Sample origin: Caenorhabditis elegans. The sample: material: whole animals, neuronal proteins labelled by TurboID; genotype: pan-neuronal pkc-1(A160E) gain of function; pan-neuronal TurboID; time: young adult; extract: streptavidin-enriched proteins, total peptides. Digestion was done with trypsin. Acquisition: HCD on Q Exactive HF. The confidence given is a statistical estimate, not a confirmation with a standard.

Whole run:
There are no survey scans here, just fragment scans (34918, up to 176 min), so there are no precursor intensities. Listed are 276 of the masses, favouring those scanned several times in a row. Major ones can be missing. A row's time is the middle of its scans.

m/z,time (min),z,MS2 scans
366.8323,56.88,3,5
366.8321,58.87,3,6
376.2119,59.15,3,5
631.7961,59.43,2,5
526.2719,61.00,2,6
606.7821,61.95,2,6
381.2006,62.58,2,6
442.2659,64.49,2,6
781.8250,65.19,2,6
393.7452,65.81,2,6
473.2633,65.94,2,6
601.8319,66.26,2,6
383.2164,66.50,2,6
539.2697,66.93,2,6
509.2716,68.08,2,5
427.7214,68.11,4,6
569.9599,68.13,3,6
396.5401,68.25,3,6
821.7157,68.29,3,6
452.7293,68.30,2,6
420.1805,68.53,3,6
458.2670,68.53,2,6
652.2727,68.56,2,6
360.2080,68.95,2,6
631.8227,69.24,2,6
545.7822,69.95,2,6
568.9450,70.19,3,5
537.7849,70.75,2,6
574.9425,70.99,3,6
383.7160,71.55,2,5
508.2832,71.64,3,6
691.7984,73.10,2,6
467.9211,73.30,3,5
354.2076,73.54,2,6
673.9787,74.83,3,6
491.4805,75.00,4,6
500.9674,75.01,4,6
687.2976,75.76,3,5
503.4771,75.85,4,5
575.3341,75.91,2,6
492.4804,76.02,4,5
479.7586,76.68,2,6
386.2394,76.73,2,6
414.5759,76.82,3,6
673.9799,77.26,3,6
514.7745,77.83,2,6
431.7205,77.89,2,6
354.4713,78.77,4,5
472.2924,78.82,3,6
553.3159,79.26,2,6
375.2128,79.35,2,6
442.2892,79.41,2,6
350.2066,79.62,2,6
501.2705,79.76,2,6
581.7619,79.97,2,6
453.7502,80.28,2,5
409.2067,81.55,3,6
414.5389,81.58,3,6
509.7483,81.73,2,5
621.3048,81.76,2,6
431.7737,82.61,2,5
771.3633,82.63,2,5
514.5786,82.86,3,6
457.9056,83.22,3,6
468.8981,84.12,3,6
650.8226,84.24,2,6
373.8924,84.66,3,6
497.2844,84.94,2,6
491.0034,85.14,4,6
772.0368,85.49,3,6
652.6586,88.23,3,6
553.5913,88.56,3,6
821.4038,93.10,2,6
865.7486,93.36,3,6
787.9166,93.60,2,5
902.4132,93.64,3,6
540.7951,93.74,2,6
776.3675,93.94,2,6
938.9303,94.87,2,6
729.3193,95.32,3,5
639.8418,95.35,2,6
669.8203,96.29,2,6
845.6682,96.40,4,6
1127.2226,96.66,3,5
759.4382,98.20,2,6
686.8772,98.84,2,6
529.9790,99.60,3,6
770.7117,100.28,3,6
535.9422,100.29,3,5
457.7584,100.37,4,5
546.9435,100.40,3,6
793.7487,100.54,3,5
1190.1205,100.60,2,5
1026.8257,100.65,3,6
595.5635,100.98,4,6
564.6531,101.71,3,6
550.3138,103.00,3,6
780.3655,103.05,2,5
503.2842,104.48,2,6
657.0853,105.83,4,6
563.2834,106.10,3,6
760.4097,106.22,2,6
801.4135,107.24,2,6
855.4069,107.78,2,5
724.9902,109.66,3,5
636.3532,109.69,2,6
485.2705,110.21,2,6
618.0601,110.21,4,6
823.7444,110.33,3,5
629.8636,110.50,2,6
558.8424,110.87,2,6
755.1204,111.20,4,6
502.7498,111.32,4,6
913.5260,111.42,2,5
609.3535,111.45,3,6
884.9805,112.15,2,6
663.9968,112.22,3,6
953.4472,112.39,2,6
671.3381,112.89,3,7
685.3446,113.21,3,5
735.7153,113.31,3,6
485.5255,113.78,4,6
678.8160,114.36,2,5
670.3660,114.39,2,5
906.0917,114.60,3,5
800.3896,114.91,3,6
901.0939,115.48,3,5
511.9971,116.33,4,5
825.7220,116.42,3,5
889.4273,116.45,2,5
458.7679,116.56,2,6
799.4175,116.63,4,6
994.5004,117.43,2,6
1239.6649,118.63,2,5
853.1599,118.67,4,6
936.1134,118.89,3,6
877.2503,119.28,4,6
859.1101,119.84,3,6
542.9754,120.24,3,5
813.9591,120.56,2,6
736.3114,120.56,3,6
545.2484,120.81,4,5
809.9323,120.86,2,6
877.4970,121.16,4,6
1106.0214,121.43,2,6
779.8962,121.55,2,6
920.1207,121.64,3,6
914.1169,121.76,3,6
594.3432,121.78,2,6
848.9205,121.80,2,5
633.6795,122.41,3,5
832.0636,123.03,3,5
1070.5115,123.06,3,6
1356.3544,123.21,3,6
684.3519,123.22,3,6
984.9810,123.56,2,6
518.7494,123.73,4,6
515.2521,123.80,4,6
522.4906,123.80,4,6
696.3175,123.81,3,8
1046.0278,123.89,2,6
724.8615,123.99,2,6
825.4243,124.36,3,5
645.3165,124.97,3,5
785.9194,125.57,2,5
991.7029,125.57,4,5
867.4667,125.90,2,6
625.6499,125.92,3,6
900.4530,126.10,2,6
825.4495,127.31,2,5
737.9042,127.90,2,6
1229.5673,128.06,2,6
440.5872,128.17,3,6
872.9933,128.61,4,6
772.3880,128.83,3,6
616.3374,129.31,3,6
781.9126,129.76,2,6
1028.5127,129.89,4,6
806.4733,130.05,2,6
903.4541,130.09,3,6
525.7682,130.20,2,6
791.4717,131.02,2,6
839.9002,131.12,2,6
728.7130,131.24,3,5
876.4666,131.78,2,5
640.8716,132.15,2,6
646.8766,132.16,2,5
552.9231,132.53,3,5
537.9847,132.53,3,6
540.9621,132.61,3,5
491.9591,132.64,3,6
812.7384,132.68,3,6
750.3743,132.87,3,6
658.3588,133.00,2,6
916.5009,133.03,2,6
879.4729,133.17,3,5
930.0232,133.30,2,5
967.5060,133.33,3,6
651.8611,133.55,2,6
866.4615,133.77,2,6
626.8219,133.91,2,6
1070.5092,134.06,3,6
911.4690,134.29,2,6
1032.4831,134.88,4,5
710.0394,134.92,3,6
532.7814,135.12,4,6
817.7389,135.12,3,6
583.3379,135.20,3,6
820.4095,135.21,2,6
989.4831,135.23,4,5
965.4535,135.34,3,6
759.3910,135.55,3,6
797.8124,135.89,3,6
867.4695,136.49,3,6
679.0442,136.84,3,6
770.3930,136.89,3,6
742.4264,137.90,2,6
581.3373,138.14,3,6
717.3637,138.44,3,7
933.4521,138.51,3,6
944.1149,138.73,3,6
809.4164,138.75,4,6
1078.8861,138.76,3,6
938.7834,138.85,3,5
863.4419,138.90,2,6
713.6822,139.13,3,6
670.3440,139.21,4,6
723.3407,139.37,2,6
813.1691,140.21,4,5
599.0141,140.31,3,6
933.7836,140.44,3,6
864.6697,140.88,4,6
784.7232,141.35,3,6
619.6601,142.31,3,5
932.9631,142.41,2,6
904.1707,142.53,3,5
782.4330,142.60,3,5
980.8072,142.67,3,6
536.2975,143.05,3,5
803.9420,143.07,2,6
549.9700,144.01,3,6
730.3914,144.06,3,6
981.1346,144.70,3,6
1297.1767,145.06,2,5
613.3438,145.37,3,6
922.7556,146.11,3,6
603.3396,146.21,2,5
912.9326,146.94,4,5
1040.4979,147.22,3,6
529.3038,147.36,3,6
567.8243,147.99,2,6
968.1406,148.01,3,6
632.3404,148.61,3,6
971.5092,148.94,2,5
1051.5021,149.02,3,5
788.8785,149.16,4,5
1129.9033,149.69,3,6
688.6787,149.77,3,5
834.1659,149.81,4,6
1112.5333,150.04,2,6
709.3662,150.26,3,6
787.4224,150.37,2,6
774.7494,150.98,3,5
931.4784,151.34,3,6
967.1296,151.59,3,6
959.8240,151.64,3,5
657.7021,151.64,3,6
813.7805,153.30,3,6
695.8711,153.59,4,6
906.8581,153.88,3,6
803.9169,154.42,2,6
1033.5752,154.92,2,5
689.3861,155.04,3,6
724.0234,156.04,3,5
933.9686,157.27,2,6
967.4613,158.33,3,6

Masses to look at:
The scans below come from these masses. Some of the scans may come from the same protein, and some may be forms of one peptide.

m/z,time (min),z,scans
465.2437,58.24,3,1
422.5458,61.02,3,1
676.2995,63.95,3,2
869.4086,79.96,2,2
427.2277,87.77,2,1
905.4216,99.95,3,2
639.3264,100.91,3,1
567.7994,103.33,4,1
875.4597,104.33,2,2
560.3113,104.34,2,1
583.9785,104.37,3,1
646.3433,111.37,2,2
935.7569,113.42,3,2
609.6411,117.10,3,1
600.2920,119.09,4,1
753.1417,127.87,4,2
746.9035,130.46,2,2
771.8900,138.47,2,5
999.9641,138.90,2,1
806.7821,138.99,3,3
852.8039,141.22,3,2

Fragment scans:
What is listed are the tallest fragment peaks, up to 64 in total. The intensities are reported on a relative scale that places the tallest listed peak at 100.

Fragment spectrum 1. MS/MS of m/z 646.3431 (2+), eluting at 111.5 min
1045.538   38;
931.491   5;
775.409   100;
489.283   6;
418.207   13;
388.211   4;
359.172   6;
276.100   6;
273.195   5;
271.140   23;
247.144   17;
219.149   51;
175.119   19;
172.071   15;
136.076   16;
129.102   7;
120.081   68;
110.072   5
Interpreted peaks:
mz,ion
175.119,y_1
775.409,y_6
388.211,y_6++
931.491,y_8
1045.538,y_9
247.144,b_2
418.207,b_4
219.149,a_2
172.071,NG internal
271.140,VNG internal
359.172,PNF internal
120.081,immonium F
Peptide candidates: {"FVNGVPNFLER": "99%"}
From: Probable methylenetetrahydrofolate reductase (NADPH) (mthf-1, Q17693)

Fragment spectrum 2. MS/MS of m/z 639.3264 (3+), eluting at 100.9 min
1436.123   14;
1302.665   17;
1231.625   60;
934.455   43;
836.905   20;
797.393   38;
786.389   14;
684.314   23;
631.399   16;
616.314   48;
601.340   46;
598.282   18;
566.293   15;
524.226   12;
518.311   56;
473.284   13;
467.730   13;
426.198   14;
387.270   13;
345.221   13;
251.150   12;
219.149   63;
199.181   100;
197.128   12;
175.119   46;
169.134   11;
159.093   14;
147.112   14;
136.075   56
Interpreted peaks:
mz,ion
175.119,y_1
684.314,y_5
797.393,y_6
934.455,y_7
467.730,y_7++
1231.625,y_10
616.314,y_10++
1302.665,y_11
199.181,a_2
251.150,IH internal
136.075,immonium Y
Peptide candidates: {"LLDNGTAPSIHLYTMNR": "90%"}
From: Probable methylenetetrahydrofolate reductase (NADPH) (mthf-1, Q17693)

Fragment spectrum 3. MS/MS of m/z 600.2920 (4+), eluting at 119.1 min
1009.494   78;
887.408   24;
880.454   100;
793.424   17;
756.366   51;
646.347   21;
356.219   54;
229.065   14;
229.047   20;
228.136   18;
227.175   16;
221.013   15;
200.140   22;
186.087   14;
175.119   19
Interpreted peaks:
mz,ion
175.119,y_1
646.347,y_5
793.424,y_6
880.454,y_7
1009.494,y_8
186.087,b_2
756.366,b_7
887.408,b_8
200.140,NI-CO internal
228.136,NI internal
Peptide candidates: {"NADDRLAMFGANIESFEDVKR": "90%"}
From: Probable methylenetetrahydrofolate reductase (NADPH) (mthf-1, Q17693)

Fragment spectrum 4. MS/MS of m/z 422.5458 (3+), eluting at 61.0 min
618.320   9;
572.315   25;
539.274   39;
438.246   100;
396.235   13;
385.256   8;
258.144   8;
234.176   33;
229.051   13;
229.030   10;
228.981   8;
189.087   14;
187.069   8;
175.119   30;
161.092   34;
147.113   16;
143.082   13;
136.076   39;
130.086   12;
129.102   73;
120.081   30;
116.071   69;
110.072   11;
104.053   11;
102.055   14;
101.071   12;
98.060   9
Interpreted peaks:
mz,ion
175.119,y_1
572.315,y_6
438.246,y_8++
539.274,y_10++
189.087,b_2
161.092,a_2
143.082,AA internal
396.235,RPAA internal
120.081,immonium F
Peptide candidates: {"STSDFRPAASAR": "85%", "none of these": "15%"}
From: Syntaxin-binding protein 1 (uncp-18, O44412)

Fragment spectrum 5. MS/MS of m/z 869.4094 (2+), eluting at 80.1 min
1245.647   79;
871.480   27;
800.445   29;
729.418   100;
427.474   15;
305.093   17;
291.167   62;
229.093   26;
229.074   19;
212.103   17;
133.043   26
Interpreted peaks:
mz,ion
291.167,y_3
729.418,y_7
800.445,y_8
871.480,y_9
1245.647,y_12
212.103,PN internal
305.093,SC(cam)G internal
133.043,immonium C(cam)
Peptide candidates: {"TSC(cam)GSPNYAAPEVISGK": "90%"}
From: 5'-AMP-activated protein kinase catalytic subunit alpha-2 (aak-2, Q95ZQ4)

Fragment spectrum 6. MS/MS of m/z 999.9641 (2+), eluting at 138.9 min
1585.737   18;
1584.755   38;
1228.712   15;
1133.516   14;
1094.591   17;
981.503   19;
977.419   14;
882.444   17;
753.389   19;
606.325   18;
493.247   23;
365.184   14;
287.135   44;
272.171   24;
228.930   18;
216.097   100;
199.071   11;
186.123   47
Interpreted peaks:
mz,ion
365.184,y_3
493.247,y_4
606.325,y_5
753.389,y_6
882.444,y_7
981.503,y_8
1094.591,y_9
1584.755,y_13
216.097,b_2
287.135,b_3
199.071,b_2-NH3
Peptide candidates: {"SQAQSC(cam)ENLVEFLQSMK": "99%"}
From: Centromere/kinetochore protein zw10 homolog (czw-1, Q19642)

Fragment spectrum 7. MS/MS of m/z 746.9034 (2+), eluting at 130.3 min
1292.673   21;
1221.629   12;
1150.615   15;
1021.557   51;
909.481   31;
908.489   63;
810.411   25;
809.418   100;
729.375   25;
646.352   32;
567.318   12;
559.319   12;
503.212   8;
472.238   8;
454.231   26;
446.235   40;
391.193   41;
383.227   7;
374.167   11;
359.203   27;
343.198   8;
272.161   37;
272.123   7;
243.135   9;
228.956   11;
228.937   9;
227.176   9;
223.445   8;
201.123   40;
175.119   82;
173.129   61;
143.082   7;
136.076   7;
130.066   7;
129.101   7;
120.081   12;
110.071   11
Interpreted peaks:
mz,ion
175.119,y_1
359.203,y_3
446.235,y_4
559.319,y_5
646.352,y_6
809.418,y_7
908.489,y_8
1021.557,y_9
1150.615,y_10
1292.673,y_12
201.123,b_2
272.161,b_3
343.198,b_4
472.238,b_5
454.231,b_5-H2O
567.318,b_6-H2O
173.129,a_2
143.082,AA internal
243.135,EL internal
272.123,AAE internal
136.076,immonium Y
Peptide candidates: {"SLAAELVYSLSPSR": "99%"}
From: EKC/KEOPS complex subunit TPRKB (CELE_W03F8.4, O44566)

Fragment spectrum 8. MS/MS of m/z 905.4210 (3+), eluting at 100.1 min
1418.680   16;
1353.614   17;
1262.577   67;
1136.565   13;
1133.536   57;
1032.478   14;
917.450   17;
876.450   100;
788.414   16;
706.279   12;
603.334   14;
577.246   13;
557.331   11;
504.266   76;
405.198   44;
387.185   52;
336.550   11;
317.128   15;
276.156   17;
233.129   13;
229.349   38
Interpreted peaks:
mz,ion
276.156,y_2
405.198,y_3
504.266,y_4
603.334,y_5
788.414,y_7
917.450,y_8
1032.478,y_9
1133.536,y_10
1262.577,y_11
1418.680,y_13
557.331,b_5
876.450,b_8
1136.565,b_10
1353.614,b_12
387.185,y_3-H2O
317.128,C(cam)GV internal
577.246,PYC(cam)GV internal
Peptide candidates: {"KIDSLSTMPYC(cam)GVETDENAVVEEK": "99%"}
From: Probable methylenetetrahydrofolate reductase (NADPH) (mthf-1, Q17693)

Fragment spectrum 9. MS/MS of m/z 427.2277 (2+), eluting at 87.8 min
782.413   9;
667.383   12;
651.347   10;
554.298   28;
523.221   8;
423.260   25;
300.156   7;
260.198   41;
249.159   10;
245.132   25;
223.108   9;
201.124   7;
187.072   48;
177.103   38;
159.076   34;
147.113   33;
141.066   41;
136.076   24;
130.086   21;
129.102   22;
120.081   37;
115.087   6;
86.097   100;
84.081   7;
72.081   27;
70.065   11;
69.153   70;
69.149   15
Interpreted peaks:
mz,ion
147.113,y_1
260.198,y_2
423.260,y_3
554.298,y_4
667.383,y_5
782.413,y_6
187.072,b_2
300.156,b_3
129.102,y_1-H2O
130.086,y_1-NH3
159.076,a_2
245.132,LM internal
523.221,DLMY internal
84.081,immonium K-NH3
86.097,immonium L/I
136.076,immonium Y
Peptide candidates: {"ADLMYLK": "99%"}
From: Probable methylenetetrahydrofolate reductase (NADPH) (mthf-1, Q17693)

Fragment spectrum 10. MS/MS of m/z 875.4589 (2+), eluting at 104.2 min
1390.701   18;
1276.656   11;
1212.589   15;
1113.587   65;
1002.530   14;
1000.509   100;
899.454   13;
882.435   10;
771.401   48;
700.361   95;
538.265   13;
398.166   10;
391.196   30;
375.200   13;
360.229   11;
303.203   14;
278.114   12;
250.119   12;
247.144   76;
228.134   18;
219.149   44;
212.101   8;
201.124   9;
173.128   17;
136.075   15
Interpreted peaks:
mz,ion
303.203,y_3
700.361,y_7
771.401,y_8
899.454,y_9
1000.509,y_10
1113.587,y_11
1276.656,y_12
1390.701,y_13
247.144,b_2
360.229,b_3
882.435,y_9-NH3
219.149,a_2
212.101,PN internal
228.134,IN internal
250.119,NY-CO internal
278.114,NY internal
391.196,INY internal
398.166,PNAD internal
538.265,FINY internal
136.075,immonium Y
Peptide candidates: {"VFINYITQAPNADGVK": "99%"}
From: Probable methylenetetrahydrofolate reductase (NADPH) (mthf-1, Q17693)

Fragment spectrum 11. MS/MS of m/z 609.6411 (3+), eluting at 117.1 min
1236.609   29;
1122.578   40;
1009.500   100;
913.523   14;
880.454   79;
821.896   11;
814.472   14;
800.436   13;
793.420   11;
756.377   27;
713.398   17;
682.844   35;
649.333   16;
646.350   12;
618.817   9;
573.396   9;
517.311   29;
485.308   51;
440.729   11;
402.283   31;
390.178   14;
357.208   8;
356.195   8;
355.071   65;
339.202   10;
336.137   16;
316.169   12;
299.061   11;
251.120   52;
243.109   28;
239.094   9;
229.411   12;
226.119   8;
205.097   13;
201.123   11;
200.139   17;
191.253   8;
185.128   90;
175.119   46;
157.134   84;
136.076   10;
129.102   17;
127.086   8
Relative to scan 3, this peptide measures about 571.24 Da lighter. Shared peaks include that scan's y_1, y_5, y_6, y_7 and y_8. Moved by the same mass: scan 3's b_7 to 185.128 (b_2 here), b_8 to 316.169 (b_3 here).
Interpreted peaks:
mz,ion
175.119,y_1
402.283,y_3
517.311,y_4
646.350,y_5
793.420,y_6
880.454,y_7
440.729,y_7++
1009.500,y_8
1122.578,y_9
1236.609,y_10
618.817,y_10++
682.844,y_12++
756.377,y_13++
821.896,y_14++
185.128,b_2
316.169,b_3
157.134,a_2
205.097,FG internal
243.109,GAN internal
336.137,MFG internal
356.195,GANI internal
390.178,FGAN internal
Peptide candidates: {"LAMFGANIESFEDVKR": "99%"}
From: Probable methylenetetrahydrofolate reductase (NADPH) (mthf-1, Q17693)

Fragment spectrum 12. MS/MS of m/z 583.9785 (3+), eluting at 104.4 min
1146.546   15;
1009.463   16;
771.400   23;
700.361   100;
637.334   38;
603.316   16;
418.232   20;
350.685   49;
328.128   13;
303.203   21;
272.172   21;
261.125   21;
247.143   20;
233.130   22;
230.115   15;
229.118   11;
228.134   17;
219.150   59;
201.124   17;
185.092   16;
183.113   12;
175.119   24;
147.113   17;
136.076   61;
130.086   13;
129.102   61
The same neutral mass as scan 10, in a different charge state and at about the same time. Recurring here: that scan's b_2, y_3, y_7 and y_8.
Interpreted peaks:
mz,ion
147.113,y_1
303.203,y_3
418.232,y_4
603.316,y_6
700.361,y_7
350.685,y_7++
771.400,y_8
247.143,b_2
637.334,b_5
129.102,y_1-H2O
130.086,y_1-NH3
219.150,a_2
228.134,IN internal
230.115,TQ internal
136.076,immonium Y
Peptide candidates: {"VFINYITQAPNADGVK": "99%"}
From: Probable methylenetetrahydrofolate reductase (NADPH) (mthf-1, Q17693)

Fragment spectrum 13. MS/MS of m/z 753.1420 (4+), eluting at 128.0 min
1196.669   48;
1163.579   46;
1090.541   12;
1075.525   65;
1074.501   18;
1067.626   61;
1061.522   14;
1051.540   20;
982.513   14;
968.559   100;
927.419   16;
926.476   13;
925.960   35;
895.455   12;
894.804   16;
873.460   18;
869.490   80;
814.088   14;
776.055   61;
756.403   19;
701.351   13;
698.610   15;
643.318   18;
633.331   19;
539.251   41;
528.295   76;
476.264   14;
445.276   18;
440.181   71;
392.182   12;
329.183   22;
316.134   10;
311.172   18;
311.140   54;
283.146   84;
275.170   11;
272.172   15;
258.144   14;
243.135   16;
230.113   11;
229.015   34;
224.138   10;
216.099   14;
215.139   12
Interpreted peaks:
mz,ion
275.170,y_2
445.276,y_4
927.419,y_8
633.331,y_11++
925.960,y_16++
982.513,y_17++
1163.579,y_20++
776.055,y_20+++
329.183,b_3
258.144,y_2-NH3
311.172,b_3-H2O
476.264,IPQH internal
Peptide candidates: {"LSQLEIPQHILDDLEPIKHDDDAVQK": "90%"}
From: Probable methylenetetrahydrofolate reductase (NADPH) (mthf-1, Q17693)
Looks chimeric with: FYEVVLIDPFHK (2+), giving b_2 311.140, b_3 440.181, y_4 528.295, b_4 539.251, y_5 643.318, y_6 756.403, y_7 869.490, y_8 968.559, y_9 1067.626, y_10 1196.669

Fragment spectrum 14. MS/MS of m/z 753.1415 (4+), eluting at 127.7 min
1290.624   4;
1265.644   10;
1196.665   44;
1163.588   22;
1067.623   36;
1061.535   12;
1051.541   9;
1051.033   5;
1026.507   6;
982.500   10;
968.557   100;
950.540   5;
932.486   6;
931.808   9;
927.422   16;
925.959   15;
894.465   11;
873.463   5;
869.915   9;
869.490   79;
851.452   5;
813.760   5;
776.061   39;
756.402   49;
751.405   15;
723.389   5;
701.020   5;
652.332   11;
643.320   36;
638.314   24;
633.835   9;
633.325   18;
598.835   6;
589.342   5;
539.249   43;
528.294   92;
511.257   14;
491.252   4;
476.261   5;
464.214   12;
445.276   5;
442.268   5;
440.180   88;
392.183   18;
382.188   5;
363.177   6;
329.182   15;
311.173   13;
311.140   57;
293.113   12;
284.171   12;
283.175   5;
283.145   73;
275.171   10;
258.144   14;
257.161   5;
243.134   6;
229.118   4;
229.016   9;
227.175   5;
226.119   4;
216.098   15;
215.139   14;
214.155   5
Same precursor as scan 13 and at about the same time. The peaks in common include that scan's y_2, y_4, y_8, y_11++, y_16++, y_17++, y_20++ and y_20+++.
Interpreted peaks:
mz,ion
275.171,y_2
445.276,y_4
927.422,y_8
464.214,y_8++
1265.644,y_11
633.325,y_11++
925.959,y_16++
982.500,y_17++
1051.033,y_18++
701.020,y_18+++
1163.588,y_20++
776.061,y_20+++
813.760,y_21+++
894.465,y_23+++
329.182,b_3
442.268,b_4
257.161,y_2-H2O
258.144,y_2-NH3
311.173,b_3-H2O
1051.541,y_18++ isotope
Peptide candidates: {"LSQLEIPQHILDDLEPIKHDDDAVQK": "90%"}
From: Probable methylenetetrahydrofolate reductase (NADPH) (mthf-1, Q17693)
Looks chimeric with: FYEVVLIDPFHK (2+), giving y_2 284.171, b_2 311.140, b_3 440.180, y_4 528.294, b_4 539.249, y_5 643.320, b_6 751.405, y_6 756.402, y_7 869.490, y_8 968.557, y_9 1067.623, y_10 1196.665

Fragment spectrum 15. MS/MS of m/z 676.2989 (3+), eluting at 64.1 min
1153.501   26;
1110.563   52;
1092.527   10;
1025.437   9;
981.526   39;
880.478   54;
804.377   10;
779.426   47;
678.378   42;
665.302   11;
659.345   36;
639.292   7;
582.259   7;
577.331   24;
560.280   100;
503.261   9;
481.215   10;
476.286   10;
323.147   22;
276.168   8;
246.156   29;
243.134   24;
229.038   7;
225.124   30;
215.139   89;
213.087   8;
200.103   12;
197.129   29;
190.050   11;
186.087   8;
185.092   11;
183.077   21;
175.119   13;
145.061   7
Interpreted peaks: none made
Peptide candidates: no reliable match
A peptide near this m/z would explain some peaks: EIETTTTTTVTR (2+), giving y_1 175.119, b_2 243.134, y_2 276.168, y_4 476.286, y_5 577.331, y_6 678.378, y_7 779.426, y_8 880.478, y_9 981.526, y_10 1110.563

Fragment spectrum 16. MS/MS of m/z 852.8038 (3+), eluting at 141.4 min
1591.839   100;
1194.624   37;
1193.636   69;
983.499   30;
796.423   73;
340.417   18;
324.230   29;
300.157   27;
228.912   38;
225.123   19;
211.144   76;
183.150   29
Interpreted peaks:
mz,ion
983.499,y_8
1193.636,y_10
1591.839,y_14
796.423,y_14++
300.157,b_3
225.123,b_2-H2O
183.150,PI-CO internal
211.144,PI internal
324.230,PII internal
Peptide candidates: {"EIGITQPIIPGIMPIMGYESIKR": "60%", "none of these": "40%"}
From: Probable methylenetetrahydrofolate reductase (NADPH) (mthf-1, Q17693), if the peptide is right

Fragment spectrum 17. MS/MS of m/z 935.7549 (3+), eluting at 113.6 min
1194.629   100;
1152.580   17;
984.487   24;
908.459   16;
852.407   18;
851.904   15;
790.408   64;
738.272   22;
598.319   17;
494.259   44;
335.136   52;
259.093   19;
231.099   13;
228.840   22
Interpreted peaks:
mz,ion
494.259,y_4
790.408,y_7
984.487,y_9
1194.629,y_11
851.904,y_16++
908.459,y_17++
259.093,b_2
738.272,b_6-H2O
231.099,a_2
335.136,YGN internal
852.407,y_16++ isotope
Peptide candidates: {"EEYGNYFSIGC(cam)AGYPLGHPQAPSYK": "90%"}
From: Probable methylenetetrahydrofolate reductase (NADPH) (mthf-1, Q17693)

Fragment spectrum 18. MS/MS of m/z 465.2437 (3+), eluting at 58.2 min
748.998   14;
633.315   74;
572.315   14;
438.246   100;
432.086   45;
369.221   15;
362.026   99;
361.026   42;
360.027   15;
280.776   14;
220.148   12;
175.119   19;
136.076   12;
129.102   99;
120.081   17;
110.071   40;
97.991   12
Relative to scan 4, the neutral mass is about 128.09 Da heavier. Shared peaks include scan 4's y_1, y_6 and y_8++.
Interpreted peaks:
mz,ion
175.119,y_1
572.315,y_6
438.246,y_8++
633.315,y_12++
120.081,immonium F
Peptide candidates: {"KSTSDFRPAASAR": "90%"}
From: Syntaxin-binding protein 1 (uncp-18, O44412)

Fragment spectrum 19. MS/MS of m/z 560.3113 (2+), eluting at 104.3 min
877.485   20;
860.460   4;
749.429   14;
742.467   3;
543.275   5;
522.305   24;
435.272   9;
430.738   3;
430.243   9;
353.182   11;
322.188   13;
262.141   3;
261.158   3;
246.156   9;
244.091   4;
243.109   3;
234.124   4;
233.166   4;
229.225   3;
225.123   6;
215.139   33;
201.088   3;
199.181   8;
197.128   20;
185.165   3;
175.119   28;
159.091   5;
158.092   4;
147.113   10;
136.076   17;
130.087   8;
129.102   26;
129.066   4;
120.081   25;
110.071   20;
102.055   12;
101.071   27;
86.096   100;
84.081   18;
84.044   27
Interpreted peaks:
mz,ion
175.119,y_1
322.188,y_2
435.272,y_3
522.305,y_4
749.429,y_6
877.485,y_7
158.092,y_1-NH3
860.460,y_7-NH3
430.243,y_7-H2O++
430.738,y_7-NH3++
225.123,b_2-H2O
353.182,b_3-H2O
102.055,a_1
215.139,a_2
233.166,LF-CO internal
243.109,QN internal
261.158,LF internal
84.044,immonium E-H2O
86.096,immonium L/I
101.071,immonium Q
120.081,immonium F
Peptide candidates: {"EIQNLSLFR": "99%"}
From: 5'-AMP-activated protein kinase catalytic subunit alpha-2 (aak-2, Q95ZQ4)

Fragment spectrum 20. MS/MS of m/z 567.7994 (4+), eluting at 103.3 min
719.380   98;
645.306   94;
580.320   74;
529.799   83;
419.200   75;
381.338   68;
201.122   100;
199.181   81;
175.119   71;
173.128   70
Interpreted peaks:
mz,ion
175.119,y_1
719.380,y_7
529.799,y_10++
580.320,y_11++
201.122,b_2
173.128,a_2
Peptide candidates: {"LSIEEFYQVTPNKGPGPVHR": "90%"}
From: 5'-AMP-activated protein kinase catalytic subunit alpha-2 (aak-2, Q95ZQ4)

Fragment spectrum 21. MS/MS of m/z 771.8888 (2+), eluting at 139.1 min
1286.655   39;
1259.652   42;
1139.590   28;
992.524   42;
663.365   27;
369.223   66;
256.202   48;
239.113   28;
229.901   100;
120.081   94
Interpreted peaks:
mz,ion
369.223,y_3
663.365,y_5
992.524,y_8
1139.590,y_9
1286.655,y_10
239.113,b_2-H2O
120.081,immonium F
Peptide candidates: {"QQFFSLEFFPPR": "90%"}
From: Probable methylenetetrahydrofolate reductase (NADPH) (mthf-1, Q17693)

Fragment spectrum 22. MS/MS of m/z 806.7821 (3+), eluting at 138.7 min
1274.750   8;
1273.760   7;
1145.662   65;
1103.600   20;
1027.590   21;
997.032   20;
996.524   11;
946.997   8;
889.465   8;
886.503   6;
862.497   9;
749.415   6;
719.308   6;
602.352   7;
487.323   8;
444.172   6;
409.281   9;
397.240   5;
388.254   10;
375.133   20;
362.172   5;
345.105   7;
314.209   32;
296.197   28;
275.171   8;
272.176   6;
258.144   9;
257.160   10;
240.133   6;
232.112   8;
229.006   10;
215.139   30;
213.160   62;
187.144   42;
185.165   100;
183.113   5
Interpreted peaks:
mz,ion
275.171,y_2
388.254,y_3
487.323,y_4
602.352,y_5
749.415,y_6
862.497,y_7
1145.662,y_10
1273.760,y_11
889.465,y_15++
946.997,y_16++
996.524,y_17++
1103.600,y_19++
213.160,b_2
314.209,b_3
257.160,y_2-H2O
258.144,y_2-NH3
296.197,b_3-H2O
409.281,b_4-H2O
185.165,a_2
187.144,TL-CO internal
215.139,TL internal
345.105,DND internal
362.172,FDV internal
444.172,VDND internal
997.032,y_17++ isotope
Peptide candidates: {"LVTLVDNDFQKPSVLFDVLQK": "99%"}
From: Probable methylenetetrahydrofolate reductase (NADPH) (mthf-1, Q17693)

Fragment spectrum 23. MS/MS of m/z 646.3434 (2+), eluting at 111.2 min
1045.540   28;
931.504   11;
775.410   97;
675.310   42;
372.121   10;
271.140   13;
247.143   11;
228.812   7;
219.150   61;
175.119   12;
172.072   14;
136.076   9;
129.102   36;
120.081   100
The same precursor as scan 1 and at about the same time. Shared peaks include that scan's b_2, y_1, y_6, y_8 and y_9.
Interpreted peaks:
mz,ion
175.119,y_1
775.410,y_6
931.504,y_8
1045.540,y_9
247.143,b_2
219.150,a_2
172.072,NG internal
271.140,VNG internal
120.081,immonium F
Peptide candidates: {"FVNGVPNFLER": "90%"}
From: Probable methylenetetrahydrofolate reductase (NADPH) (mthf-1, Q17693)

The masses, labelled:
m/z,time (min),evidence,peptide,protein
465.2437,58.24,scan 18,KSTSDFRPAASAR,uncp-18
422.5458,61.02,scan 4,STSDFRPAASAR,uncp-18
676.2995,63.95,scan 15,not assigned,-
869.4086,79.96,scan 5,TSC(cam)GSPNYAAPEVISGK,aak-2
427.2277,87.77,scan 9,ADLMYLK,mthf-1
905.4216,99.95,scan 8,KIDSLSTMPYC(cam)GVETDENAVVEEK,mthf-1
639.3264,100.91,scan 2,LLDNGTAPSIHLYTMNR,mthf-1
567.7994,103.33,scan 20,LSIEEFYQVTPNKGPGPVHR,aak-2
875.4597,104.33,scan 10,VFINYITQAPNADGVK,mthf-1
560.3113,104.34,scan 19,EIQNLSLFR,aak-2
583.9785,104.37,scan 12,VFINYITQAPNADGVK,mthf-1
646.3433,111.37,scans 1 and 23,FVNGVPNFLER,mthf-1
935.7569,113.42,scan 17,EEYGNYFSIGC(cam)AGYPLGHPQAPSYK,mthf-1
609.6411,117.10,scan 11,LAMFGANIESFEDVKR,mthf-1
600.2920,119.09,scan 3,NADDRLAMFGANIESFEDVKR,mthf-1
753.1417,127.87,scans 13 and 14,LSQLEIPQHILDDLEPIKHDDDAVQK,mthf-1
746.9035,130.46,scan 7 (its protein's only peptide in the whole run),SLAAELVYSLSPSR,EKC/KEOPS complex subunit TPRKB (O44566) (rests on one peptide)
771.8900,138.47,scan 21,QQFFSLEFFPPR,mthf-1
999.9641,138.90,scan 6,SQAQSC(cam)ENLVEFLQSMK,czw-1
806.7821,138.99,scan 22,LVTLVDNDFQKPSVLFDVLQK,mthf-1
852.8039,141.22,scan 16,EIGITQPIIPGIMPIMGYESIKR (uncertain),"mthf-1, if the peptide is right"

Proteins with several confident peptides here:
- Scans 1, 2, 3, 8, 9, 10, 11, 12, 13, 14, 17, 21, 22 and 23: 11 peptides of Probable methylenetetrahydrofolate reductase (NADPH) (mthf-1, Q17693). These scans cover residues 18-41, 70-92, 197-228, 284-309, 322-338, 427-463 and 636-656 of its 663 residues. Scan 16 may belong here too.
- Scans 4 and 18: 2 peptides of Syntaxin-binding protein 1 (uncp-18, O44412). These scans cover residues 483-495 of its 562 residues.
- Scans 5, 19 and 20: 3 peptides of 5'-AMP-activated protein kinase catalytic subunit alpha-2 (aak-2, Q95ZQ4). These scans cover residues 135-143, 243-259 and 413-432 of its 626 residues.